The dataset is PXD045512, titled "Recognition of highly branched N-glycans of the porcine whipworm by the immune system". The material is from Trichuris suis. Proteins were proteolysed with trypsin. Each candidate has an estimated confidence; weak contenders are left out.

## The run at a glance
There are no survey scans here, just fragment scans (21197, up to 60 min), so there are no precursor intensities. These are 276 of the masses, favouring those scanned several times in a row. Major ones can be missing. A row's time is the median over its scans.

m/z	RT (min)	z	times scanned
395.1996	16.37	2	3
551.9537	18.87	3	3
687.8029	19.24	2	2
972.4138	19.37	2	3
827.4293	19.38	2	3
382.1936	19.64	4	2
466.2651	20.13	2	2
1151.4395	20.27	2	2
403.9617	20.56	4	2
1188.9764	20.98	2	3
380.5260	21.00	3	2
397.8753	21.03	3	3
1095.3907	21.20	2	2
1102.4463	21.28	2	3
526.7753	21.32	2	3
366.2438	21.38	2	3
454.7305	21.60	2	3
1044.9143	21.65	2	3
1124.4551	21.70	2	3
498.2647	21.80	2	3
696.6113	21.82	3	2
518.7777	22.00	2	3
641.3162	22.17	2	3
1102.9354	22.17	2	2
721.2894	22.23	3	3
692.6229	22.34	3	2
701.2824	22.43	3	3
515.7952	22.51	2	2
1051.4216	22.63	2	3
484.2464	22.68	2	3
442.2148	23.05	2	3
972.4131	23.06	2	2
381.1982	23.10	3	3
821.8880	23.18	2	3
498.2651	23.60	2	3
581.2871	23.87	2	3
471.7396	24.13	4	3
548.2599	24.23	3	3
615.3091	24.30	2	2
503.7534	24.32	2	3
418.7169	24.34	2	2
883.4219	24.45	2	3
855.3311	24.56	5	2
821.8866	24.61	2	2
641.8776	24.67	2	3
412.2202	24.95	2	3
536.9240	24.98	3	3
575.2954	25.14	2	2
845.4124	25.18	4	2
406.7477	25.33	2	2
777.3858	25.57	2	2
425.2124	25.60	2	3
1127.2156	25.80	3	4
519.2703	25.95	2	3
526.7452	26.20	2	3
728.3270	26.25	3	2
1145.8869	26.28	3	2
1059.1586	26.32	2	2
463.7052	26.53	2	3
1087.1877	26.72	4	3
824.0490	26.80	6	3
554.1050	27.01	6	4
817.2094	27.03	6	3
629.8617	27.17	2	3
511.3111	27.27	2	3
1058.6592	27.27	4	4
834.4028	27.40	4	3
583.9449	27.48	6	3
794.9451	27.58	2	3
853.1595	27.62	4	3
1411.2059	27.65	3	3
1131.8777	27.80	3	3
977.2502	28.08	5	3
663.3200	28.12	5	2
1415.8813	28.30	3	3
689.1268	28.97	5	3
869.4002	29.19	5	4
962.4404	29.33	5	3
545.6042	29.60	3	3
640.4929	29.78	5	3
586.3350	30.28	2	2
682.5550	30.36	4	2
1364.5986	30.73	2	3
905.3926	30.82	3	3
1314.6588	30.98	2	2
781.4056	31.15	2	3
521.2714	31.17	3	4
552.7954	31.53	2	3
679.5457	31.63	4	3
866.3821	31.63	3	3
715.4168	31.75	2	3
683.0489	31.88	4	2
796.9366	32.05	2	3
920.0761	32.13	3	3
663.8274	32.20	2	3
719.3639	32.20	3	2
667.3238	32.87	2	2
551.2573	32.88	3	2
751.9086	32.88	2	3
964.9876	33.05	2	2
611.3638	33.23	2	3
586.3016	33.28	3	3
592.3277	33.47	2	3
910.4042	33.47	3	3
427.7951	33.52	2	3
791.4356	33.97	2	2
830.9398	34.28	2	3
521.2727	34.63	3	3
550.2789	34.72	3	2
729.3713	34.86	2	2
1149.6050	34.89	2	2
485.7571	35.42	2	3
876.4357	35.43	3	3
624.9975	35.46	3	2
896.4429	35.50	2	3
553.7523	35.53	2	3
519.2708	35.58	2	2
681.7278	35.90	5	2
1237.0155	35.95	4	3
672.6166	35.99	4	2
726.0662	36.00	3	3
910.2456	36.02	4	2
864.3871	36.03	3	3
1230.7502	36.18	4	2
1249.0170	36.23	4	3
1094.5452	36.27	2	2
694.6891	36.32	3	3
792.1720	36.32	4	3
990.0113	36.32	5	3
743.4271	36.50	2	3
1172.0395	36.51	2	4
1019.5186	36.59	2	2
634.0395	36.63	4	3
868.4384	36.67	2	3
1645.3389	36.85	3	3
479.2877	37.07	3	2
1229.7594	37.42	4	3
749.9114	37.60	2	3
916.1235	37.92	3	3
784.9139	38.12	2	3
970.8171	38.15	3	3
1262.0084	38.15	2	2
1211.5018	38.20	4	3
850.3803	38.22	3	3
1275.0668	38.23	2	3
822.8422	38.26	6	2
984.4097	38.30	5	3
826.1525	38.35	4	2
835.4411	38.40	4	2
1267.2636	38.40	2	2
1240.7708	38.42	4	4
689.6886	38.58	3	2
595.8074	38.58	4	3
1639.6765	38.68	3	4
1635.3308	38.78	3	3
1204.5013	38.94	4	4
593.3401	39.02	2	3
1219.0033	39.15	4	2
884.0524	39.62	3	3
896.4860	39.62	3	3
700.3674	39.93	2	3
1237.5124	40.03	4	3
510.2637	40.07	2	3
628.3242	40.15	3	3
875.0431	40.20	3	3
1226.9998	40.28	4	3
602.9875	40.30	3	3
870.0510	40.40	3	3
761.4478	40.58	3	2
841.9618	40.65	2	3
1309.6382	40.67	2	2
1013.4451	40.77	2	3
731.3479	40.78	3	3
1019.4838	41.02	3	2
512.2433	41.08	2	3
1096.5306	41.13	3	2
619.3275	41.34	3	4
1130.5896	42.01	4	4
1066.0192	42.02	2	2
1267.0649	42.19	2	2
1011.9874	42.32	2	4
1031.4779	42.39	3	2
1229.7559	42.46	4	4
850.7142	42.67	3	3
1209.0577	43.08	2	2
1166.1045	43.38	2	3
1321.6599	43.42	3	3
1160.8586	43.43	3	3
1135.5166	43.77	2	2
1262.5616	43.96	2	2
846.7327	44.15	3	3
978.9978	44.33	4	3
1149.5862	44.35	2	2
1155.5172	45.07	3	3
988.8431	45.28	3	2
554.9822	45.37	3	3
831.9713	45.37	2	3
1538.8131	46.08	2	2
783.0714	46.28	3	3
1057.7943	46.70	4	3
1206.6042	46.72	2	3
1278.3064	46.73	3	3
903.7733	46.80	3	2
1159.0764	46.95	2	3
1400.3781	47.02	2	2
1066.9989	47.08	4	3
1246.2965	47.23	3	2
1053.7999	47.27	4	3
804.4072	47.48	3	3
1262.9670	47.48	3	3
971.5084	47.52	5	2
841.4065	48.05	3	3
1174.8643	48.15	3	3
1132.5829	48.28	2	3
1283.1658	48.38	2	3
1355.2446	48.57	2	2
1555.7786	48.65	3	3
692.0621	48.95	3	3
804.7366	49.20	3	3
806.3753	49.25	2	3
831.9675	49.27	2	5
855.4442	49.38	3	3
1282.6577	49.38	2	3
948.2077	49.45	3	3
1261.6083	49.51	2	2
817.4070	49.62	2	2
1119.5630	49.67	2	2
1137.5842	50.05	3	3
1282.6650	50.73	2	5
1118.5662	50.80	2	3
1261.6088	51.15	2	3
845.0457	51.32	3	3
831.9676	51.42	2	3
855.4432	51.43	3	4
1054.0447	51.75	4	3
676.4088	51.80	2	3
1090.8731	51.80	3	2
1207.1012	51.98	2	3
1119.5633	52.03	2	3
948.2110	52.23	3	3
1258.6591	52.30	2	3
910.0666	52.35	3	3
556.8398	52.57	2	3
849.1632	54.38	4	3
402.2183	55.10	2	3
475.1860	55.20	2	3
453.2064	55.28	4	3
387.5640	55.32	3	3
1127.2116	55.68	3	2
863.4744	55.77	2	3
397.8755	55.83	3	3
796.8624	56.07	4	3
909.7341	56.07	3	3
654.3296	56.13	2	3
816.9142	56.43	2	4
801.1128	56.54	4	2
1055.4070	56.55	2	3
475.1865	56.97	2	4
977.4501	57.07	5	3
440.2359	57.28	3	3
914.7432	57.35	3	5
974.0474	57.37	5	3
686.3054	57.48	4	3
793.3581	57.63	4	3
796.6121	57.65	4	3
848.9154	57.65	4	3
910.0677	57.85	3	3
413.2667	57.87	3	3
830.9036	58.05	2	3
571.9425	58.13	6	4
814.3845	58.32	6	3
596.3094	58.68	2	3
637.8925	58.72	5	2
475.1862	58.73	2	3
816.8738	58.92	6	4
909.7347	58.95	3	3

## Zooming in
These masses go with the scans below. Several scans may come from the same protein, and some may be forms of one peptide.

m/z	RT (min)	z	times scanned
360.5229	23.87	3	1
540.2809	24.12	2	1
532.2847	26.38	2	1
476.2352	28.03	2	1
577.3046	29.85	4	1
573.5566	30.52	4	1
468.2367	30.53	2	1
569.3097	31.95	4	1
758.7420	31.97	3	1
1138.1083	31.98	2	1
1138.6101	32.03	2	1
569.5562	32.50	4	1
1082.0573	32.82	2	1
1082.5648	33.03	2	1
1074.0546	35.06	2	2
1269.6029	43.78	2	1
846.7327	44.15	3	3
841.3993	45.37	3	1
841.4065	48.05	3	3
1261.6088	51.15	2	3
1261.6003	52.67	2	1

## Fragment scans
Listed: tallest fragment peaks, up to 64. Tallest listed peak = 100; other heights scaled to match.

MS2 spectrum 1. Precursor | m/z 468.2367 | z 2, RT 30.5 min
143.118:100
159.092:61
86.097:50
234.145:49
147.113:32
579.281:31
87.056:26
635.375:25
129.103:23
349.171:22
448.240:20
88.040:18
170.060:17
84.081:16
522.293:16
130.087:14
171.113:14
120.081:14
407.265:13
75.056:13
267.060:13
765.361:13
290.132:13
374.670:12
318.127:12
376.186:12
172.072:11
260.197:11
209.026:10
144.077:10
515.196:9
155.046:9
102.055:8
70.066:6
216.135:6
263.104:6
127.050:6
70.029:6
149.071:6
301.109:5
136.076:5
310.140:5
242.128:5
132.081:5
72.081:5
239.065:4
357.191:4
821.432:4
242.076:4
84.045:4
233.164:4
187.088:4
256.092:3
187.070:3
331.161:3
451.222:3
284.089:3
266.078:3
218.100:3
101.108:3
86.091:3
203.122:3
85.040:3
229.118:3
Possible identities:
#1 GIWMVDSK | very strong, 99%
Protein: Malic enzyme (M514_03287, A0A085NL52)
Fragment annotation: 72.081 -> imm V; 84.081 -> imm K-NH3; 86.097 -> imm L/I; 88.040 -> imm D; 101.108 -> imm K; 129.103 -> y1-H2O+; 130.087 -> y1-NH3+; 143.118 -> a2+; 147.113 -> y1+; 159.092 -> imm W; 171.113 -> b2+; 216.135 -> y2-H2O+; 234.145 -> y2+; 290.132 -> internal WM-CO; 318.127 -> internal WM; 331.161 -> y3-H2O+; 349.171 -> y3+; 357.191 -> b3+; 374.670 -> y6-NH3++; 448.240 -> y4+; 579.281 -> y5+; 765.361 -> y6+

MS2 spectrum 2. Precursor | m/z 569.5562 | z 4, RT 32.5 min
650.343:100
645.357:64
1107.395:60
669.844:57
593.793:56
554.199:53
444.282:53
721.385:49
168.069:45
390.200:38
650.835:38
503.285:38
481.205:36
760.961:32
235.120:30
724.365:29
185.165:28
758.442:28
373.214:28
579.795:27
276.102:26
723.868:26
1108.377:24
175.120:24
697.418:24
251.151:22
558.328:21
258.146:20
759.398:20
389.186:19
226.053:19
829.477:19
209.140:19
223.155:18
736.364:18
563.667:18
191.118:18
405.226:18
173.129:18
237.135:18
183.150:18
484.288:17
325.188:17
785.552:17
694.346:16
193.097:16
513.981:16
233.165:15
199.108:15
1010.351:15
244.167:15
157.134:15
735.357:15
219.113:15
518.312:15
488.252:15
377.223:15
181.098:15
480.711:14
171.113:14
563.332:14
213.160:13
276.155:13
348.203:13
Possible identities:
#1 KMAQ(deam)MNDRPIIFALSNPTVK | weak, 55%
#2 KMAQMN(deam)DRPIIFALSNPTVK | very weak, 30%
#3 something unlisted | very weak, 15%
The peaks do not settle the modification site.
Protein: Malic enzyme (M514_03287, A0A085NL52)
Fragment annotation for the first candidate: 444.282 -> y4+; 558.328 -> y5+; 593.793 -> b10++; 645.357 -> y6+; 650.343 -> b11++; 723.868 -> b12++; 724.365 -> b12++ 13C; 758.442 -> y7+; 759.398 -> b13++; 829.477 -> y8+

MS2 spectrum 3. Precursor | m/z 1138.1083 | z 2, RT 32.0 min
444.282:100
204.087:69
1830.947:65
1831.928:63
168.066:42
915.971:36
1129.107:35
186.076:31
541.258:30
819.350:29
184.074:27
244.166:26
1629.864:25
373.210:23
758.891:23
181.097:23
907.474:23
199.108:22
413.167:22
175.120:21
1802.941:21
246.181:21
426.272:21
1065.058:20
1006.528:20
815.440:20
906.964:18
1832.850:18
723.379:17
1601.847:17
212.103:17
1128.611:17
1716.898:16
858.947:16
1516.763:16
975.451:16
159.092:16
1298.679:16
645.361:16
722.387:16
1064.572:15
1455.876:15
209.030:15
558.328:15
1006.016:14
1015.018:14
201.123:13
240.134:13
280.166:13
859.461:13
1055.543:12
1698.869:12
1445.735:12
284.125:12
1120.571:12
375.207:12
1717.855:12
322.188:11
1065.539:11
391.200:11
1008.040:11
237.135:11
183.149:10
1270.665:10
Possible identities:
#1 KMAQMNDRPIIFALSNPTVK as its M+1 isotope | very strong, 99%
Protein: Malic enzyme (M514_03287, A0A085NL52)
Fragment annotation: 181.097 -> internal PT-H2O; 199.108 -> internal PT; 201.123 -> internal LS; 212.103 -> internal NP; 246.181 -> y2+; 426.272 -> y4-H2O+; 444.282 -> y4+; 558.328 -> y5+; 645.361 -> y6+; 723.379 -> b12++; 758.891 -> b13++; 815.440 -> b14++; 819.350 -> b7+; 858.947 -> b15++; 906.964 -> b16-H2O++; 907.474 -> b16-NH3++; 915.971 -> b16++; 975.451 -> b8+; 1006.016 -> b18-H2O++; 1006.528 -> b18-NH3++; 1008.040 -> y18++; 1015.018 -> b18++; 1055.543 -> b19-H2O++; 1064.572 -> b19++; 1065.058 -> y19-NH3++; 1128.611 -> prec-H2O++; 1129.107 -> prec-NH3++; 1298.679 -> b11+; 1445.735 -> b12+; 1455.876 -> y13+; 1516.763 -> b13+; 1629.864 -> b14+; 1698.869 -> b15-H2O+; 1716.898 -> b15+; 1802.941 -> a16+; 1830.947 -> b16+

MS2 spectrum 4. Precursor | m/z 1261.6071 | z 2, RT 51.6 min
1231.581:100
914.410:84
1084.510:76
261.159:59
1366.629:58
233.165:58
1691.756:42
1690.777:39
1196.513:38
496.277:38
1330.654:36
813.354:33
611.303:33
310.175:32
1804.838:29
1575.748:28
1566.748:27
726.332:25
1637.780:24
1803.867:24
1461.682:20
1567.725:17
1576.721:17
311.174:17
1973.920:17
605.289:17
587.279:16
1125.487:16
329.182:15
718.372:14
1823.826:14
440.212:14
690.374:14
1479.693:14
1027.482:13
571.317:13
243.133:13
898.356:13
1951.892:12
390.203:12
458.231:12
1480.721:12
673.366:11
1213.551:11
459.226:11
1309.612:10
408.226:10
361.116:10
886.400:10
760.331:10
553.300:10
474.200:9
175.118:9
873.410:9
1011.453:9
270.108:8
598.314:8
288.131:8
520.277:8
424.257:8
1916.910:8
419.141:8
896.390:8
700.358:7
Possible identities:
#1 FLFYGAGEASIGIANLTC(cam)MAMER | strong, 90%
Protein: Malic enzyme (M514_03287, A0A085NL52)
Fragment annotation: 175.118 -> y1+; 233.165 -> a2+; 261.159 -> b2+; 329.182 -> internal NLT; 408.226 -> b3+; 898.356 -> y7+; 1011.453 -> y8+; 1125.487 -> y9+; 1196.513 -> y10+; 1309.612 -> y11+; 1366.629 -> y12+; 1461.682 -> y13-H2O+; 1479.693 -> y13+; 1566.748 -> y14+; 1637.780 -> y15+; 1823.826 -> y17+; 1951.892 -> y19+
Likely also present: FLESAGLIDNMVFGITSDDSVYK, 2+, precursor 1261.11. Ions: 310.175 -> y2+; 390.203 -> b3+; 496.277 -> y4+; 605.289 -> b6+; 611.303 -> y5+; 718.372 -> b7+; 726.332 -> y6+; 914.410 -> y8+; 1084.510 -> y10+; 1231.581 -> y11+; 1330.654 -> y12+

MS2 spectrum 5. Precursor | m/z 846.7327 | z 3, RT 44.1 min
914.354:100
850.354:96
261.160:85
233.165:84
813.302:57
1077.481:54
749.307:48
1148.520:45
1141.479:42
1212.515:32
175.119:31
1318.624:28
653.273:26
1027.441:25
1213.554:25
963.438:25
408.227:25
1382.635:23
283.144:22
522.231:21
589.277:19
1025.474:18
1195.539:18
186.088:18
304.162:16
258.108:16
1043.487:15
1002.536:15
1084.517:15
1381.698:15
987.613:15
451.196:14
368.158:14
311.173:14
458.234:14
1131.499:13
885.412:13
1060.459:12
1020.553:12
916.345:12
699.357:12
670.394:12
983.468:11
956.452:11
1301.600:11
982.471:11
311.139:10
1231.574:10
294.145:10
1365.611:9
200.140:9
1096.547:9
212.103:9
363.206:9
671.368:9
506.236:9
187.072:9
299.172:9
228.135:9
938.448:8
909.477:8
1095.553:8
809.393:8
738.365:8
Compared with scan 4, the neutral mass is about 15.98 Da heavier. Recurring here: scan 4's b2+, b3+ and y1+. Shifted by that mass: that scan's y8+ to 1027.441, y9+ to 1141.479, y10+ to 1212.515, y12+ to 1382.635.
Possible identities:
#1 FLFYGAGEASIGIANLTC(cam)MAM(ox)ER | strong, 95%
Protein: Malic enzyme (M514_03287, A0A085NL52)
Fragment annotation: 175.119 -> y1+; 186.088 -> internal AN; 187.072 -> internal GE; 200.140 -> internal NL-CO; 228.135 -> internal NL; 233.165 -> a2+; 258.108 -> internal AGE; 261.160 -> b2+; 283.144 -> internal FY-CO; 299.172 -> internal IAN; 304.162 -> y2+; 311.139 -> internal FY; 368.158 -> internal FYG; 408.227 -> b3+; 451.196 -> y3+; 458.234 -> y4-CH4SO+; 522.231 -> y4+; 589.277 -> y5-CH4SO+; 653.273 -> y5+; 699.357 -> b6+; 738.365 -> b7-H2O+; 749.307 -> y6-CH4SO+; 813.302 -> y6+; 850.354 -> y7-CH4SO+; 885.412 -> b8+; 914.354 -> y7+; 938.448 -> b9-H2O+; 956.452 -> b9+; 963.438 -> y8-CH4SO+; 1025.474 -> b10-H2O+; 1027.441 -> y8+; 1043.487 -> b10+; 1077.481 -> y9-CH4SO+; 1141.479 -> y9+; 1148.520 -> y10-CH4SO+; 1212.515 -> y10+; 1318.624 -> y12-CH4SO+; 1365.611 -> y12-NH3+; 1382.635 -> y12+

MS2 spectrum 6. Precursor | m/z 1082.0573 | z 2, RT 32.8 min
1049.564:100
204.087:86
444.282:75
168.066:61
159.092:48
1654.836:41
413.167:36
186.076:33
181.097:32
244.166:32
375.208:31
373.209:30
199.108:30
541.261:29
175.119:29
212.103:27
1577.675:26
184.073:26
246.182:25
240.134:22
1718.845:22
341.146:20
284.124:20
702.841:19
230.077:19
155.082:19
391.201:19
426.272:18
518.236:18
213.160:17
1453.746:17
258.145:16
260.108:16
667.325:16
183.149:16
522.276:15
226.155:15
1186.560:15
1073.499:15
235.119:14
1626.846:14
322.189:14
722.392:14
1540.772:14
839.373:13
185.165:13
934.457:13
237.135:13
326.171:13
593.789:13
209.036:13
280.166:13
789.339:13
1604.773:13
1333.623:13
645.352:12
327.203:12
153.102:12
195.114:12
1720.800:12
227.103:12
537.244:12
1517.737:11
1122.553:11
Possible identities:
#1 MAQM(ox)NDRPIIFALSNPTVK as its M+1 isotope | weak, 60%
#2 M(ox)AQMNDRPIIFALSNPTVK as its M+1 isotope | very weak, 15%
#3 something unlisted | very weak, 25%
The peaks do not settle the modification site.
Protein: Malic enzyme (M514_03287, A0A085NL52), if the peptide is right
Fragment annotation for the first candidate: 246.182 -> y2+; 426.272 -> y4-H2O+; 444.282 -> y4+; 537.244 -> b9++; 593.789 -> b10++; 645.352 -> y6+; 667.325 -> b11++; 702.841 -> b12++; 1049.564 -> prec-CH4SO++; 1073.499 -> b9+; 1186.560 -> b10+; 1333.623 -> b11+; 1517.737 -> b13+; 1604.773 -> b14+; 1654.836 -> b15-CH4SO+; 1718.845 -> b15+

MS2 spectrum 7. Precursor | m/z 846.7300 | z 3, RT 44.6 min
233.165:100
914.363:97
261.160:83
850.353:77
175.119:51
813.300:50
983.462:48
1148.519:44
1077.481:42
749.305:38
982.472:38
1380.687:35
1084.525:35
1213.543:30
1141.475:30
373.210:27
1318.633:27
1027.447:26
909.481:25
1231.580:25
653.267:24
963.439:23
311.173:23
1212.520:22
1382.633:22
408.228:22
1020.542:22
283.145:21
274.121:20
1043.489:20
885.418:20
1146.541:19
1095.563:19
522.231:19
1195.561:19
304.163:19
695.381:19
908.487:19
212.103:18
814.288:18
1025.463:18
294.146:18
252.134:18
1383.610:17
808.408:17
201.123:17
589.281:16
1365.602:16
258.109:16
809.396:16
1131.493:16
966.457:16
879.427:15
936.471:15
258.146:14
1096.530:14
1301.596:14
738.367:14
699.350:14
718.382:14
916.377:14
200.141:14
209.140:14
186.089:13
The same precursor as scan 5. Shared peaks include scan 5's y4+, y5+, y6+, y7+, y8+, y9+, y10+ and y12+.
Possible identities:
#1 FLFYGAGEASIGIANLTC(cam)MAM(ox)ER | strong, 90%
#2 FLFYGAGEASIGIANLTC(cam)M(ox)AMER | very weak, 5%
The peaks do not settle the modification site.
Protein: Malic enzyme (M514_03287, A0A085NL52)
Fragment annotation for the first candidate: 175.119 -> y1+; 186.089 -> internal AN; 201.123 -> internal SI; 233.165 -> a2+; 258.109 -> internal AGE; 258.146 -> internal SIG; 261.160 -> b2+; 304.163 -> y2+; 408.228 -> b3+; 522.231 -> y4+; 589.281 -> y5-CH4SO+; 653.267 -> y5+; 699.350 -> b6+; 738.367 -> b7-H2O+; 749.305 -> y6-CH4SO+; 813.300 -> y6+; 850.353 -> y7-CH4SO+; 885.418 -> b8+; 914.363 -> y7+; 963.439 -> y8-CH4SO+; 1025.463 -> b10-H2O+; 1027.447 -> y8+; 1043.489 -> b10+; 1077.481 -> y9-CH4SO+; 1141.475 -> y9+; 1148.519 -> y10-CH4SO+; 1195.561 -> b12-H2O+; 1212.520 -> y10+; 1318.633 -> y12-CH4SO+; 1365.602 -> y12-NH3+; 1382.633 -> y12+

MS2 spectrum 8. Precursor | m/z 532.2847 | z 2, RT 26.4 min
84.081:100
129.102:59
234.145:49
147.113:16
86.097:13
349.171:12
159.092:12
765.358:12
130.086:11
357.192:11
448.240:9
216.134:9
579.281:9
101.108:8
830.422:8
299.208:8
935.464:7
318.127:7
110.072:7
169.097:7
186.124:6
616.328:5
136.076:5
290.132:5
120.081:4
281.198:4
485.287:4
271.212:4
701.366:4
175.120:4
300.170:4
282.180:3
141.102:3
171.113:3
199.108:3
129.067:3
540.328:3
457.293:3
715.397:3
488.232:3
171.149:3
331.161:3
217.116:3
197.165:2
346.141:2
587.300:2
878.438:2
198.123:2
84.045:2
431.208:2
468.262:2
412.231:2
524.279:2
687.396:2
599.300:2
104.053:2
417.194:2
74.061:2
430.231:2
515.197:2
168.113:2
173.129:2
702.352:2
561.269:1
Against scan 1, this peptide measures about 128.10 Da heavier. Recurring here: that scan's y1+, y2+, y3+, y4+, y5+ and y6+. Moved by the same mass: scan 1's b2+ to 299.208 (b3+ here), b3+ to 485.287 (b4+ here).
Possible identities:
#1 KGIWMVDSK | very strong, 99%
Protein: Malic enzyme (M514_03287, A0A085NL52)
Fragment annotation: 84.081 -> imm K-NH3; 86.097 -> imm L/I; 101.108 -> a1+; 104.053 -> imm M; 129.102 -> y1-H2O+; 130.086 -> y1-NH3+; 147.113 -> y1+; 159.092 -> imm W; 168.113 -> b2-H2O+; 169.097 -> b2-NH3+; 171.113 -> internal GI; 186.124 -> b2+; 216.134 -> y2-H2O+; 217.116 -> y2-NH3+; 234.145 -> y2+; 271.212 -> a3+; 281.198 -> b3-H2O+; 282.180 -> b3-NH3+; 290.132 -> internal WM-CO; 299.208 -> b3+; 300.170 -> internal IW; 318.127 -> internal WM; 331.161 -> y3-H2O+; 346.141 -> internal MVD; 349.171 -> y3+; 357.192 -> internal GIW; 417.194 -> internal WMV; 430.231 -> y4-H2O+; 431.208 -> internal IWM; 448.240 -> y4+; 457.293 -> a4+; 468.262 -> b4-NH3+; 485.287 -> b4+; 488.232 -> internal GIWM; 561.269 -> y5-H2O+; 579.281 -> y5+; 599.300 -> b5-NH3+; 616.328 -> b5+; 687.396 -> a6+; 715.397 -> b6+; 765.358 -> y6+; 830.422 -> b7+; 878.438 -> y7+; 935.464 -> y8+

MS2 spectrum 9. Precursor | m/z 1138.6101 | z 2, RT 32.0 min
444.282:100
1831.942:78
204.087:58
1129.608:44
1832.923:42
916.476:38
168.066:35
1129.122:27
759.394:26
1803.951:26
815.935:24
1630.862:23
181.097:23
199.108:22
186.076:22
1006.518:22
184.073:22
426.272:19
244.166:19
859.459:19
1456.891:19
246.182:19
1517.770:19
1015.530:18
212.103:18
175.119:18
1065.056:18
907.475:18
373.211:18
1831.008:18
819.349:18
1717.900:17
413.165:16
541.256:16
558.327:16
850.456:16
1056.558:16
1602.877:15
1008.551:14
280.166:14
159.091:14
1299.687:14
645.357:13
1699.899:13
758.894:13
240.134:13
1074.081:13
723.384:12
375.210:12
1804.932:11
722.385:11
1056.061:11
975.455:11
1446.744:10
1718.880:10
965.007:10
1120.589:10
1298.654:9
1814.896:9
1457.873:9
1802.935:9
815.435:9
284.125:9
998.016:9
Possible identities:
#1 KMAQMNDRPIIFALSN(deam)PTVK as its M+1 isotope | moderate, 65%
#2 KMAQMN(deam)DRPIIFALSNPTVK as its M+1 isotope | very weak, 10%
#3 KMAQ(deam)MNDRPIIFALSNPTVK as its M+1 isotope | very weak, 10%
#4 something unlisted | very weak, 15%
Protein: Malic enzyme (M514_03287, A0A085NL52)
Fragment annotation for the first candidate: 246.182 -> y2+; 426.272 -> y4-H2O+; 444.282 -> y4+; 723.384 -> b12++; 758.894 -> b13++; 759.394 -> b13++ 13C; 815.435 -> b14++; 815.935 -> b14++ 13C; 819.349 -> b7+; 850.456 -> b15-NH3++; 907.475 -> b16-H2O++; 916.476 -> b16++; 965.007 -> b17++; 975.455 -> b8+; 1006.518 -> b18-H2O++; 1008.551 -> y18++; 1015.530 -> b18++; 1056.061 -> b19-H2O++; 1056.558 -> b19-NH3++; 1065.056 -> b19++; 1074.081 -> y19++; 1129.122 -> prec-H2O++; 1129.608 -> prec-NH3++; 1298.654 -> b11+; 1699.899 -> b15-NH3+; 1814.896 -> b16-NH3+; 1831.942 -> b16+

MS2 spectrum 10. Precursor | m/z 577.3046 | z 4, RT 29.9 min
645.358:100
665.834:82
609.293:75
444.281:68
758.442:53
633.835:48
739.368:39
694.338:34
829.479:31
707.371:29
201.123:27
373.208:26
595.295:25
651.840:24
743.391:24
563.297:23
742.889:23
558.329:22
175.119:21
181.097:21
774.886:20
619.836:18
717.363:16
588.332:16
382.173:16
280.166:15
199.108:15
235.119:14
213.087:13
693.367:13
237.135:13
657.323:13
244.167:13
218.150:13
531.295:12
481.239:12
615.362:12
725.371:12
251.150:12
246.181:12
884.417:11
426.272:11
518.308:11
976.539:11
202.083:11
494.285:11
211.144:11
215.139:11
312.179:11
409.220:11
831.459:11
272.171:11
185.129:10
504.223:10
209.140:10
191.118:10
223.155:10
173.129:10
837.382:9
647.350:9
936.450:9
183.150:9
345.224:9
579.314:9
Possible identities:
#1 KM(ox)AQM(ox)NDRPIIFALSNPTVK | strong, 90%
Protein: Malic enzyme (M514_03287, A0A085NL52)
Fragment annotation: 173.129 -> internal LS-CO; 181.097 -> internal PT-H2O; 183.150 -> internal PI-CO; 185.129 -> internal AL; 199.108 -> internal PT; 201.123 -> internal LS; 202.083 -> internal SN; 211.144 -> internal PI; 246.181 -> y2+; 426.272 -> y4-H2O+; 444.281 -> y4+; 504.223 -> b8++; 558.329 -> y5+; 609.293 -> b10++; 645.358 -> y6+; 657.323 -> b11-NH3++; 665.834 -> b11++; 739.368 -> b12++; 758.442 -> y7+; 774.886 -> b13++; 829.479 -> y8+; 976.539 -> y9+

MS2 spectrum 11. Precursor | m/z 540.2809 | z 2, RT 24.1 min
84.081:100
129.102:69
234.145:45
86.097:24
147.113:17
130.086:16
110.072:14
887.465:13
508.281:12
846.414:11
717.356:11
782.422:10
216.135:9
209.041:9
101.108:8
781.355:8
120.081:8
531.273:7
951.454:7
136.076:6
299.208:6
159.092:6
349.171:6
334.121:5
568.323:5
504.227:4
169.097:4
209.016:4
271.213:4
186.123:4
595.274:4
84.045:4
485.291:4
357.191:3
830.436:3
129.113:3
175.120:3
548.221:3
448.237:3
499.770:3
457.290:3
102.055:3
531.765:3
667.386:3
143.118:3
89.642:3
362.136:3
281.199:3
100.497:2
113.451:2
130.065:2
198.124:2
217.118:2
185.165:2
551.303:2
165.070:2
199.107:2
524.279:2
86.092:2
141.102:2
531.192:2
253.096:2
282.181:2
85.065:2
Compared with scan 8, this peptide measures about 15.99 Da heavier. Shared peaks include that scan's b2+, b3+, b4+, y1+, y2+, y3+ and y4+. Shifted by that mass: that scan's b7+ to 846.414, y5+ to 595.274, y6+ to 781.355, y8+ to 951.454.
Possible identities:
#1 KGIWM(ox)VDSK | very strong, 99%
Protein: Malic enzyme (M514_03287, A0A085NL52)
Fragment annotation: 84.081 -> imm K-NH3; 86.097 -> imm L/I; 101.108 -> a1+; 129.102 -> y1-H2O+; 130.086 -> y1-NH3+; 147.113 -> y1+; 159.092 -> imm W; 169.097 -> b2-NH3+; 186.123 -> b2+; 216.135 -> y2-H2O+; 217.118 -> y2-NH3+; 234.145 -> y2+; 271.213 -> a3+; 281.199 -> b3-H2O+; 282.181 -> b3-NH3+; 299.208 -> b3+; 349.171 -> y3+; 357.191 -> b6-H2O++; 362.136 -> internal M(ox)VD; 448.237 -> y4+; 457.290 -> a4+; 485.291 -> b4+; 504.227 -> internal GIWM(ox); 508.281 -> prec-CH4SO++; 531.273 -> prec-H2O++; 531.765 -> prec-NH3++; 568.323 -> b5-CH4SO+; 595.274 -> y5+; 717.356 -> y6-CH4SO+; 781.355 -> y6+; 782.422 -> b7-CH4SO+; 830.436 -> y7-CH4SO+; 846.414 -> b7+; 887.465 -> y8-CH4SO+; 951.454 -> y8+

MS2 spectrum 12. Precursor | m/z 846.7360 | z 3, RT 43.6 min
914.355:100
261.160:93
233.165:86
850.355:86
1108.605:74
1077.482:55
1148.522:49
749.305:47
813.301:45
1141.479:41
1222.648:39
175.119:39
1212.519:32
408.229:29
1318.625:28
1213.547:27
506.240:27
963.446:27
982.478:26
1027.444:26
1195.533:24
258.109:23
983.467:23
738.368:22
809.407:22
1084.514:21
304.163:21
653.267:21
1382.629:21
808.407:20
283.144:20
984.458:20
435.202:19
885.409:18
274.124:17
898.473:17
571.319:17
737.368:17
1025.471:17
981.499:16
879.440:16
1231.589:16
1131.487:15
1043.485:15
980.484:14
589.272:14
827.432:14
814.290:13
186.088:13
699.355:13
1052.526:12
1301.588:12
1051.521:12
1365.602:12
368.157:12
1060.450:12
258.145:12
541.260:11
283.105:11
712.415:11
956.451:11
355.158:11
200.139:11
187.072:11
The same precursor as scan 5. A modification may sit on another residue here, which would move the fragments between the two sites. Recurring here: that scan's y2+, y5+, y6+, y7+, y8+, y9+, y10+ and y12+.
Possible identities:
#1 FLFYGAGEASIGIANLTC(cam)M(ox)AMER | very strong, 99%
Protein: Malic enzyme (M514_03287, A0A085NL52)
Fragment annotation: 175.119 -> y1+; 186.088 -> internal AN; 187.072 -> internal GE; 233.165 -> a2+; 258.109 -> internal AGE; 258.145 -> internal SIG; 261.160 -> b2+; 304.163 -> y2+; 408.229 -> b3+; 435.202 -> y3+; 506.240 -> y4+; 653.267 -> y5+; 699.355 -> b6+; 738.368 -> b7-H2O+; 749.305 -> y6-CH4SO+; 813.301 -> y6+; 850.355 -> y7-CH4SO+; 885.409 -> b8+; 914.355 -> y7+; 956.451 -> b9+; 963.446 -> y8-CH4SO+; 984.458 -> y19++; 1025.471 -> b10-H2O+; 1027.444 -> y8+; 1043.485 -> b10+; 1077.482 -> y9-CH4SO+; 1141.479 -> y9+; 1148.522 -> y10-CH4SO+; 1212.519 -> y10+; 1318.625 -> y12-CH4SO+; 1365.602 -> y12-NH3+; 1382.629 -> y12+
Likely also present: LC(cam)FVALDFEQEMATAASSSSLEK, 3+, precursor 845.39. Ions: 274.124 -> b2+; 737.368 -> y7+; 808.407 -> y8+; 879.440 -> y9+; 980.484 -> y10+; 1051.521 -> y11+

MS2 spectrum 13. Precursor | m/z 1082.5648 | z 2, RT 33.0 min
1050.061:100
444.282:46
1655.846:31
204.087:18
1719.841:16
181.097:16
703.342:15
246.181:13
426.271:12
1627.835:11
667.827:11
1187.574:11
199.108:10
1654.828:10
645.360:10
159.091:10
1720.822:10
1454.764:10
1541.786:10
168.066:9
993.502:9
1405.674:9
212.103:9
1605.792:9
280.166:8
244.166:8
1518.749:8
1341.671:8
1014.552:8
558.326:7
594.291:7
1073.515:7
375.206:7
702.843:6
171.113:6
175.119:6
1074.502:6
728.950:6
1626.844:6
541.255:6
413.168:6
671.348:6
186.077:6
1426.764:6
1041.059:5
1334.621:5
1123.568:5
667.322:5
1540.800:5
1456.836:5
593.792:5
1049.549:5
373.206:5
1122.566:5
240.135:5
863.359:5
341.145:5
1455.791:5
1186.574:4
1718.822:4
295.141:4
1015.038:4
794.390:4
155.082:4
Possible identities:
#1 MAQM(ox)N(deam)DRPIIFALSNPTVK as its M+1 isotope | very weak, 35%
#2 M(ox)AQMNDRPIIFALSNPTVK as its M+2 isotope | very weak, 20%
#3 MAQM(ox)NDRPIIFALSNPTVK as its M+2 isotope | very weak, 20%
#4 MAQ(deam)M(ox)NDRPIIFALSNPTVK as its M+1 isotope | very weak, 10%
Protein: Malic enzyme (M514_03287, A0A085NL52)
Fragment annotation for the first candidate: 246.181 -> y2+; 426.271 -> y4-H2O+; 444.282 -> y4+; 558.326 -> y5+; 594.291 -> b10++; 645.360 -> y6+; 667.827 -> b11++; 703.342 -> b12++; 794.390 -> b14-H2O++; 1050.061 -> prec-CH4SO++; 1074.502 -> b9+; 1123.568 -> b10-CH4SO+; 1187.574 -> b10+; 1334.621 -> b11+; 1341.671 -> b12-CH4SO+; 1405.674 -> b12+; 1454.764 -> b13-CH4SO+; 1518.749 -> b13+; 1541.786 -> b14-CH4SO+; 1605.792 -> b14+; 1655.846 -> b15-CH4SO+; 1719.841 -> b15+

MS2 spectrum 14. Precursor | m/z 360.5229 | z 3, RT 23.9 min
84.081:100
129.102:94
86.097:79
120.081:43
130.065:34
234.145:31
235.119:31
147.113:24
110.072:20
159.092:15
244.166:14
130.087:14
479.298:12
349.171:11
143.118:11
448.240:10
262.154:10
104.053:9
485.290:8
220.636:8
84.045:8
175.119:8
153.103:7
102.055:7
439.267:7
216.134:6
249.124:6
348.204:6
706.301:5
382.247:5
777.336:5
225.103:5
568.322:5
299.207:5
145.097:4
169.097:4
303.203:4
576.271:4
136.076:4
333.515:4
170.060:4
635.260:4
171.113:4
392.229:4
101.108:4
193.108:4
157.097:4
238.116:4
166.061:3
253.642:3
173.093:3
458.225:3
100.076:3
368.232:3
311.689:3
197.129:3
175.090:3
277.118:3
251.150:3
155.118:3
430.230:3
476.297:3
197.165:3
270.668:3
The same neutral mass as scan 11, in a different charge state and at about the same time. The peaks in common include that scan's b3+, b4+, y1+, y2+, y3+ and y4+.
Possible identities:
#1 KGIWM(ox)VDSK | very strong, 99%
Protein: Malic enzyme (M514_03287, A0A085NL52)
Fragment annotation: 84.081 -> imm K-NH3; 86.097 -> imm L/I; 101.108 -> a1+; 104.053 -> imm M; 129.102 -> y1-H2O+; 130.087 -> y1-NH3+; 147.113 -> y1+; 159.092 -> imm W; 169.097 -> b2-NH3+; 175.090 -> y3++; 216.134 -> y2-H2O+; 234.145 -> y2+; 299.207 -> b3+; 349.171 -> y3+; 430.230 -> y4-H2O+; 448.240 -> y4+; 458.225 -> b8-H2O++; 485.290 -> b4+; 568.322 -> b5-CH4SO+

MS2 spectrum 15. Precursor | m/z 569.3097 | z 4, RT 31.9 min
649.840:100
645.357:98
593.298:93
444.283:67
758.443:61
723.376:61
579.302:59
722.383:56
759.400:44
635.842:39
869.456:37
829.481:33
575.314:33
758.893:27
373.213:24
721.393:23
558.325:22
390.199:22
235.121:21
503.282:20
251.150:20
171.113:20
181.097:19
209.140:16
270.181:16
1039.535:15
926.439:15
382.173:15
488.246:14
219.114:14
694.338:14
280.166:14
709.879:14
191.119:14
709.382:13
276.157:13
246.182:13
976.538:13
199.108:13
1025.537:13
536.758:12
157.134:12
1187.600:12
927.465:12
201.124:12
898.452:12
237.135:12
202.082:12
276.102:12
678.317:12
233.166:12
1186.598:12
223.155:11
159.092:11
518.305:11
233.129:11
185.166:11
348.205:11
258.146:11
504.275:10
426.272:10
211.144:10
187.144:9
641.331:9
Compared with scan 10, this peptide measures about 31.98 Da lighter. Shared peaks include scan 10's y2+, y4+, y5+, y6+, y7+ and y8+. Moved by the same mass, divided by the ion's charge: scan 10's b10++ to 593.298, b11++ to 649.840, b12++ to 723.376, b13++ to 758.893.
Possible identities:
#1 KMAQMNDRPIIFALSNPTVK | strong, 90%
Protein: Malic enzyme (M514_03287, A0A085NL52)
Fragment annotation: 171.113 -> internal PT-CO; 181.097 -> internal PT-H2O; 191.119 -> internal FA-CO; 199.108 -> internal PT; 201.124 -> internal LS; 202.082 -> internal SN; 211.144 -> internal PI; 219.114 -> internal FA; 246.182 -> y2+; 426.272 -> y4-H2O+; 444.283 -> y4+; 536.758 -> b9++; 558.325 -> y5+; 593.298 -> b10++; 641.331 -> b11-NH3++; 645.357 -> y6+; 649.840 -> b11++; 723.376 -> b12++; 758.443 -> y7+; 758.893 -> b13++; 759.400 -> b13++ 13C; 829.481 -> y8+

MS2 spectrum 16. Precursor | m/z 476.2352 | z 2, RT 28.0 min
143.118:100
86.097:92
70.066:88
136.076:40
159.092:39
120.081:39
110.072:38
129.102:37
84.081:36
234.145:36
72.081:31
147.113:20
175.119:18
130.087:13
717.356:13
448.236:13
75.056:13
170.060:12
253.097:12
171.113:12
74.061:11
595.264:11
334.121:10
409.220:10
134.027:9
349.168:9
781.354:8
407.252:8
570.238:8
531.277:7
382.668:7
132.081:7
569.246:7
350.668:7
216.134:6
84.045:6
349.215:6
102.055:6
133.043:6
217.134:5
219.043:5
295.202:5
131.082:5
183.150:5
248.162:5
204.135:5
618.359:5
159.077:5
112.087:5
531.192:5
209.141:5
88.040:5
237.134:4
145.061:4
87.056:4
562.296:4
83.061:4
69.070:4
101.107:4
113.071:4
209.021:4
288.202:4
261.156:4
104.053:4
Relative to scan 1, this peptide measures about 16.00 Da heavier. The peaks in common include scan 1's b2+, y1+, y2+, y3+ and y4+. Shifted by that mass: that scan's y6+ to 781.354.
Possible identities:
#1 GIWM(ox)VDSK | very strong, 98%
Protein: Malic enzyme (M514_03287, A0A085NL52)
Fragment annotation: 72.081 -> imm V; 84.081 -> imm K-NH3; 86.097 -> imm L/I; 88.040 -> imm D; 101.107 -> imm K; 104.053 -> imm M; 129.102 -> y1-H2O+; 130.087 -> y1-NH3+; 143.118 -> a2+; 147.113 -> y1+; 159.092 -> imm W; 171.113 -> b2+; 216.134 -> y2-H2O+; 234.145 -> y2+; 334.121 -> internal WM(ox); 349.168 -> y3+; 382.668 -> y6-NH3++; 448.236 -> y4+; 531.277 -> y5-CH4SO+; 717.356 -> y6-CH4SO+; 781.354 -> y6+

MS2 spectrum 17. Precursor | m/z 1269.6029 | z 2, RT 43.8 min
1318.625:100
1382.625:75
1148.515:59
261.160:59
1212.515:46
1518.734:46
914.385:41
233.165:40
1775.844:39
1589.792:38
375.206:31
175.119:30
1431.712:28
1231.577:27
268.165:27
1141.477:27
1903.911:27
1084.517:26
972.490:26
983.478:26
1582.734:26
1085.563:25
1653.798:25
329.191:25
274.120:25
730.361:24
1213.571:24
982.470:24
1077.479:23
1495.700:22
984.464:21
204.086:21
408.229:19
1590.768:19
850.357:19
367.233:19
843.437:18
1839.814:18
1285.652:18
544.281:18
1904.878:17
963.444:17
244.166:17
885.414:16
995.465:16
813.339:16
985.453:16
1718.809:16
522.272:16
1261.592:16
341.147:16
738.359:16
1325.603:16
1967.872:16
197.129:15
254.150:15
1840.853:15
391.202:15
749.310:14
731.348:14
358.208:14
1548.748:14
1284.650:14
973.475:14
Possible identities:
#1 FLFYGAGEASIGIANLTC(cam)M(ox)AMER | weak, 50%
#2 FLFYGAGEASIGIANLTC(cam)MAM(ox)ER | weak, 40%
The peaks do not settle the modification site.
Protein: Malic enzyme (M514_03287, A0A085NL52)
Fragment annotation for the first candidate: 175.119 -> y1+; 233.165 -> a2+; 261.160 -> b2+; 408.229 -> b3+; 738.359 -> b7-H2O+; 749.310 -> y6-CH4SO+; 850.357 -> y7-CH4SO+; 885.414 -> b8+; 963.444 -> y8-CH4SO+; 984.464 -> y19++; 1077.479 -> y9-CH4SO+; 1141.477 -> y9+; 1148.515 -> y10-CH4SO+; 1212.515 -> y10+; 1213.571 -> b12+; 1318.625 -> y12-CH4SO+; 1325.603 -> y11+; 1382.625 -> y12+; 1431.712 -> y13-CH4SO+; 1495.700 -> y13+; 1518.734 -> y14-CH4SO+; 1582.734 -> y14+; 1653.798 -> y15+; 1718.809 -> y16-CH4SO+; 1775.844 -> y17-CH4SO+; 1839.814 -> y17+; 1903.911 -> y19-CH4SO+; 1967.872 -> y19+

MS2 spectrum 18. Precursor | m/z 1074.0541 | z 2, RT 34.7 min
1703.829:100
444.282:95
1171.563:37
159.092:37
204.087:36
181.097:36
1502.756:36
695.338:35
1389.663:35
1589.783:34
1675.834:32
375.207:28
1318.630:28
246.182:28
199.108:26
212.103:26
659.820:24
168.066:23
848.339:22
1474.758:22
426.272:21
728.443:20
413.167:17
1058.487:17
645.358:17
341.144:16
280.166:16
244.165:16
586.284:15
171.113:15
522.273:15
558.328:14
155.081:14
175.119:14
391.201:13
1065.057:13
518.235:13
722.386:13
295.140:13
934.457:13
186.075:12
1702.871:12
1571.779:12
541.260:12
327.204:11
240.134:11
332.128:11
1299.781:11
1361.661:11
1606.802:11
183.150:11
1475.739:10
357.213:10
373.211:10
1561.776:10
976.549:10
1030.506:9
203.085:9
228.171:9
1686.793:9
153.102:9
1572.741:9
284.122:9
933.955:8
Against scan 15, the neutral mass is about 127.12 Da lighter. Shared peaks include that scan's y2+, y4+, y5+ and y6+. Moved by the same mass, divided by the ion's charge: that scan's b11++ to 586.284 (b10++ here), b12++ to 659.820 (b11++ here), b13++ to 695.338 (b12++ here).
Possible identities:
#1 MAQ(deam)MNDRPIIFALSNPTVK | very strong, 98%
Protein: Malic enzyme (M514_03287, A0A085NL52)
Fragment annotation: 171.113 -> internal PT-CO; 181.097 -> internal PT-H2O; 199.108 -> internal PT; 203.085 -> b2+; 212.103 -> internal NP; 228.171 -> y2-H2O+; 246.182 -> y2+; 332.128 -> b3+; 426.272 -> y4-H2O+; 444.282 -> y4+; 558.328 -> y5+; 586.284 -> b10++; 645.358 -> y6+; 659.820 -> b11++; 695.338 -> b12++; 728.443 -> y13++; 848.339 -> b7+; 976.549 -> y9+; 1058.487 -> b9+; 1065.057 -> prec-H2O++; 1171.563 -> b10+; 1299.781 -> y12+; 1318.630 -> b11+; 1389.663 -> b12+; 1474.758 -> a13+; 1502.756 -> b13+; 1571.779 -> b14-H2O+; 1589.783 -> b14+; 1675.834 -> a15+; 1686.793 -> b15-NH3+; 1703.829 -> b15+

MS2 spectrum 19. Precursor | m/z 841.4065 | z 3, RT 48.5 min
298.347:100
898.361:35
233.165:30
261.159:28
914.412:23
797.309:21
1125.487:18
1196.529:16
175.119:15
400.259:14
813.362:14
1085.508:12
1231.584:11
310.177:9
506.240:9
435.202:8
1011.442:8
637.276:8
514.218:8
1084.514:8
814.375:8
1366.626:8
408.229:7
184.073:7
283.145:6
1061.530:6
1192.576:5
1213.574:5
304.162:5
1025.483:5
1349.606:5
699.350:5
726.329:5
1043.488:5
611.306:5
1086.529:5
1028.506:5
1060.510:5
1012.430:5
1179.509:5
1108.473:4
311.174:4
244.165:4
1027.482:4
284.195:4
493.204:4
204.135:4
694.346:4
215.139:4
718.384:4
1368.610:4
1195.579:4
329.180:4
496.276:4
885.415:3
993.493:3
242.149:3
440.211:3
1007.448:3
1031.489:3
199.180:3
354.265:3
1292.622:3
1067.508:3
The same neutral mass as scan 4, at another charge, but 3 min earlier. The peaks in common include that scan's b2+, b3+, y1+, y7+, y8+, y9+, y10+ and y12+.
Possible identities:
#1 FLFYGAGEASIGIANLTC(cam)MAMER | strong, 90%
Protein: Malic enzyme (M514_03287, A0A085NL52)
Fragment annotation: 175.119 -> y1+; 215.139 -> internal LT; 233.165 -> a2+; 242.149 -> internal GIA; 261.159 -> b2+; 284.195 -> internal IGI; 304.162 -> y2+; 311.174 -> internal NLT-H2O; 329.180 -> internal NLT; 408.229 -> b3+; 435.202 -> y3+; 506.240 -> y4+; 637.276 -> y5+; 699.350 -> b6+; 797.309 -> y6+; 885.415 -> b8+; 898.361 -> y7+; 1011.442 -> y8+; 1025.483 -> b10-H2O+; 1043.488 -> b10+; 1125.487 -> y9+; 1195.579 -> b12-H2O+; 1196.529 -> y10+; 1349.606 -> y12-NH3+; 1366.626 -> y12+
Likely also present: FLESAGLIDNMVFGITSDDSVYK, 3+, precursor 841.08. Ions: 310.177 -> y2+; 496.276 -> y4+; 611.306 -> y5+; 726.329 -> y6+; 813.362 -> y7+; 914.412 -> y8+; 1084.514 -> y10+; 1231.584 -> y11+

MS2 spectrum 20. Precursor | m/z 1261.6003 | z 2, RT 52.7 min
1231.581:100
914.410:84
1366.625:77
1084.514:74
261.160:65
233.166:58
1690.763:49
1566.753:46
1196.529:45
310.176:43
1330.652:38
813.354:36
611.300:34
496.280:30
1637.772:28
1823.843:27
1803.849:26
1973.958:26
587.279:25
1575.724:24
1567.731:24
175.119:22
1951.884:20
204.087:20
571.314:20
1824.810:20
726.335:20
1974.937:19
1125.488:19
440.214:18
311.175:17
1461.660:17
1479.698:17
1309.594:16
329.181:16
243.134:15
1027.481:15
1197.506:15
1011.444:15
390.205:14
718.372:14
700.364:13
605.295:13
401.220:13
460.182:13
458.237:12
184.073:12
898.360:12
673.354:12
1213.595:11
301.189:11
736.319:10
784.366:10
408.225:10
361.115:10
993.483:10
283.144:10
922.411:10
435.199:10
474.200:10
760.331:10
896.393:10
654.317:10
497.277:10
Same neutral mass as scan 19, in a different charge state, but 4 min later. Recurring here: scan 19's b3+, y1+, y3+, y7+, y8+, y9+, y10+ and y12+.
Possible identities:
#1 FLFYGAGEASIGIANLTC(cam)MAMER | very strong, 99%
Protein: Malic enzyme (M514_03287, A0A085NL52)
Fragment annotation: 175.119 -> y1+; 233.166 -> a2+; 261.160 -> b2+; 329.181 -> internal NLT; 408.225 -> b3+; 435.199 -> y3+; 898.360 -> y7+; 1011.444 -> y8+; 1125.488 -> y9+; 1196.529 -> y10+; 1213.595 -> b12+; 1309.594 -> y11+; 1366.625 -> y12+; 1479.698 -> y13+; 1566.753 -> y14+; 1637.772 -> y15+; 1823.843 -> y17+; 1951.884 -> y19+
Likely also present: FLESAGLIDNMVFGITSDDSVYK, 2+, precursor 1261.11. Ions: 310.176 -> y2+; 390.205 -> b3+; 605.295 -> b6+; 611.300 -> y5+; 718.372 -> b7+; 726.335 -> y6+; 914.410 -> y8+; 1084.514 -> y10+; 1231.581 -> y11+; 1330.652 -> y12+; 1690.763 -> y15+; 1803.849 -> y16+; 1973.958 -> y18+

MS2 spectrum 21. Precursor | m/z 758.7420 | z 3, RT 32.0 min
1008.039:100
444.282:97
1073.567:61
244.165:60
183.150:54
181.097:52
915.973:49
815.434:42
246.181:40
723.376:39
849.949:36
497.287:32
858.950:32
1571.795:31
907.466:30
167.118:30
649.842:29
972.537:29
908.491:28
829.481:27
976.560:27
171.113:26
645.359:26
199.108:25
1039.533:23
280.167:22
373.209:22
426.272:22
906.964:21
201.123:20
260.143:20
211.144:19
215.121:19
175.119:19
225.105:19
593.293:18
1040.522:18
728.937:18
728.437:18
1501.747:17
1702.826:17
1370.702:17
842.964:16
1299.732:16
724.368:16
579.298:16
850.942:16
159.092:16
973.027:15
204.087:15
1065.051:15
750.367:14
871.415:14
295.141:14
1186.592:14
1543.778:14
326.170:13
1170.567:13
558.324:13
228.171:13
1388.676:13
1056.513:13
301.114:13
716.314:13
The same neutral mass as scan 15, in a different charge state and at about the same time. Shared peaks include that scan's b10++, b11++, b12++, y2+, y4+, y5+, y6+ and y8+.
Possible identities:
#1 KMAQMNDRPIIFALSNPTVK | very strong, 99%
Protein: Malic enzyme (M514_03287, A0A085NL52)
Fragment annotation: 171.113 -> internal PT-CO; 181.097 -> internal PT-H2O; 183.150 -> internal PI-CO; 199.108 -> internal PT; 201.123 -> internal LS; 211.144 -> internal PI; 228.171 -> y2-H2O+; 246.181 -> y2+; 260.143 -> b2+; 426.272 -> y4-H2O+; 444.282 -> y4+; 558.324 -> y5+; 593.293 -> b10++; 645.359 -> y6+; 649.842 -> b11++; 723.376 -> b12++; 728.437 -> y13++; 728.937 -> y13++ 13C; 815.434 -> b14++; 829.481 -> y8+; 842.964 -> y15++; 849.949 -> b15-H2O++; 858.950 -> b15++; 906.964 -> b16-H2O++; 907.466 -> b16-NH3++; 908.491 -> y16++; 915.973 -> b16++; 972.537 -> y17++; 976.560 -> y9+; 1008.039 -> y18++; 1065.051 -> y19-NH3++; 1073.567 -> y19++

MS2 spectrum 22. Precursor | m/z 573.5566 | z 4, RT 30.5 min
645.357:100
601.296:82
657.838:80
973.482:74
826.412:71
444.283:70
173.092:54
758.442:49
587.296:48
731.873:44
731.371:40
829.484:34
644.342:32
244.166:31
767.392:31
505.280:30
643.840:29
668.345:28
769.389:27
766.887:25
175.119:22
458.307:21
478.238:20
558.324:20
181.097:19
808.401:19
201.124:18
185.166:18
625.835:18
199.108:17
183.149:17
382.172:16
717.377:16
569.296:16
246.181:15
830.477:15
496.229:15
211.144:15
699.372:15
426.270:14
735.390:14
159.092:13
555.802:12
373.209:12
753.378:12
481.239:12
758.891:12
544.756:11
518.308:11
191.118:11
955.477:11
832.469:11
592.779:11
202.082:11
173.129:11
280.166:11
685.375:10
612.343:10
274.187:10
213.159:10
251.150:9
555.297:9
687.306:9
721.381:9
Possible identities:
#1 KMAQM(ox)NDRPIIFALSNPTVK as its M+1 isotope | weak, 55%
#2 KM(ox)AQMNDRPIIFALSNPTVK as its M+1 isotope | weak, 40%
The peaks do not settle the modification site.
Protein: Malic enzyme (M514_03287, A0A085NL52)
Fragment annotation for the first candidate: 246.181 -> y2+; 426.270 -> y4-H2O+; 444.283 -> y4+; 496.229 -> b8++; 544.756 -> b9++; 558.324 -> y5+; 592.779 -> b10-NH3++; 601.296 -> b10++; 645.357 -> y6+; 657.838 -> b11++; 721.381 -> y19+++; 731.371 -> b12++; 731.873 -> b12++ 13C; 758.442 -> y7+; 766.887 -> b13++; 767.392 -> b13++ 13C; 829.484 -> y8+

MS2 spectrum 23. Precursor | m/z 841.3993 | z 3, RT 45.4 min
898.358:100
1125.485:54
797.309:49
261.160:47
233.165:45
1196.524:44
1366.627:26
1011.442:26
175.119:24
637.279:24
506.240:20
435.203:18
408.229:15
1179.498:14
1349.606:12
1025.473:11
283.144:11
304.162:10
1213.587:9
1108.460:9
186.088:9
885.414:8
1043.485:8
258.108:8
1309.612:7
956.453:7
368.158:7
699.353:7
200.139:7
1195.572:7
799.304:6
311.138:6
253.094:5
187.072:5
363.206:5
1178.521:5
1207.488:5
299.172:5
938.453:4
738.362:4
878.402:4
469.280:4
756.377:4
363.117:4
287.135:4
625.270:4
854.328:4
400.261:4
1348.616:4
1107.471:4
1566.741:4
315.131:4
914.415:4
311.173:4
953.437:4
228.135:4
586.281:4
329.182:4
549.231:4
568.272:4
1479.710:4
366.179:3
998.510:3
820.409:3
The same neutral mass as scan 20, in a different charge state, but 7 min earlier. The peaks in common include that scan's y7+, y8+, y9+, y10+, y11+, y12+, y13+ and y14+.
Possible identities:
#1 FLFYGAGEASIGIANLTC(cam)MAMER | very strong, 99%
Protein: Malic enzyme (M514_03287, A0A085NL52)
Fragment annotation: 175.119 -> y1+; 186.088 -> internal AN; 187.072 -> internal GE; 200.139 -> internal NL-CO; 228.135 -> internal NL; 233.165 -> a2+; 258.108 -> internal AGE; 261.160 -> b2+; 283.144 -> internal FY-CO; 287.135 -> y2-NH3+; 299.172 -> internal IAN; 304.162 -> y2+; 311.138 -> internal FY; 311.173 -> internal NLT-H2O; 315.131 -> internal GAGE; 329.182 -> internal NLT; 363.117 -> internal C(cam)MA; 368.158 -> internal FYG; 408.229 -> b3+; 435.203 -> y3+; 506.240 -> y4+; 637.279 -> y5+; 699.353 -> b6+; 738.362 -> b7-H2O+; 756.377 -> b7+; 797.309 -> y6+; 885.414 -> b8+; 898.358 -> y7+; 956.453 -> b9+; 1011.442 -> y8+; 1025.473 -> b10-H2O+; 1043.485 -> b10+; 1107.471 -> y9-H2O+; 1108.460 -> y9-NH3+; 1125.485 -> y9+; 1178.521 -> y10-H2O+; 1179.498 -> y10-NH3+; 1195.572 -> b12-H2O+; 1196.524 -> y10+; 1213.587 -> b12+; 1309.612 -> y11+; 1348.616 -> y12-H2O+; 1349.606 -> y12-NH3+; 1366.627 -> y12+; 1479.710 -> y13+; 1566.741 -> y14+

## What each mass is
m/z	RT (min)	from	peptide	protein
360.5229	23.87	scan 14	KGIWM(ox)VDSK	Malic enzyme (A0A085NL52)
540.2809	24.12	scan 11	KGIWM(ox)VDSK	Malic enzyme (A0A085NL52)
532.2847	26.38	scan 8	KGIWMVDSK	Malic enzyme (A0A085NL52)
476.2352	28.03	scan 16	GIWM(ox)VDSK	Malic enzyme (A0A085NL52)
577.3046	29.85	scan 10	KM(ox)AQM(ox)NDRPIIFALSNPTVK	Malic enzyme (A0A085NL52)
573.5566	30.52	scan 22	KMAQM(ox)NDRPIIFALSNPTVK as its M+1 isotope (site uncertain)	Malic enzyme (A0A085NL52)
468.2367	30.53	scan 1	GIWMVDSK	Malic enzyme (A0A085NL52)
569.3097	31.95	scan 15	KMAQMNDRPIIFALSNPTVK	Malic enzyme (A0A085NL52)
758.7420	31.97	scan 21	KMAQMNDRPIIFALSNPTVK	Malic enzyme (A0A085NL52)
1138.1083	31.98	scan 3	KMAQMNDRPIIFALSNPTVK as its M+1 isotope	Malic enzyme (A0A085NL52)
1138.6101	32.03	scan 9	KMAQMNDRPIIFALSN(deam)PTVK as its M+1 isotope (uncertain)	Malic enzyme (A0A085NL52)
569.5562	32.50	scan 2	KMAQ(deam)MNDRPIIFALSNPTVK (site uncertain)	Malic enzyme (A0A085NL52)
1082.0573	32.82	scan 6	MAQM(ox)NDRPIIFALSNPTVK as its M+1 isotope (uncertain)	Malic enzyme (A0A085NL52), if the peptide is right
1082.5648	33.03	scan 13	MAQM(ox)N(deam)DRPIIFALSNPTVK as its M+1 isotope (modification uncertain)	Malic enzyme (A0A085NL52)
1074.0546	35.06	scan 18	MAQ(deam)MNDRPIIFALSNPTVK	Malic enzyme (A0A085NL52)
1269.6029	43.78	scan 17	FLFYGAGEASIGIANLTC(cam)M(ox)AMER (site uncertain)	Malic enzyme (A0A085NL52)
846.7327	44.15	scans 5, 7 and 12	FLFYGAGEASIGIANLTC(cam)M(ox)AMER	Malic enzyme (A0A085NL52)
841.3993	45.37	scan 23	FLFYGAGEASIGIANLTC(cam)MAMER	Malic enzyme (A0A085NL52)
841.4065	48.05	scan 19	FLFYGAGEASIGIANLTC(cam)MAMER	Malic enzyme (A0A085NL52)
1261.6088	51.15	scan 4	FLFYGAGEASIGIANLTC(cam)MAMER	Malic enzyme (A0A085NL52)
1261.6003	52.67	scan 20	FLFYGAGEASIGIANLTC(cam)MAMER	Malic enzyme (A0A085NL52)

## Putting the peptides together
- Scans 1, 2, 3, 4, 5, 7, 8, 9, 10, 11, 12, 13, 14, 15, 16, 17, 18, 19, 20, 21, 22 and 23: 5 peptides of Malic enzyme (M514_03287, A0A085NL52). These scans cover residues 326-348, 358-366 and 422-441 of its 591 residues. Scan 6 may belong here too.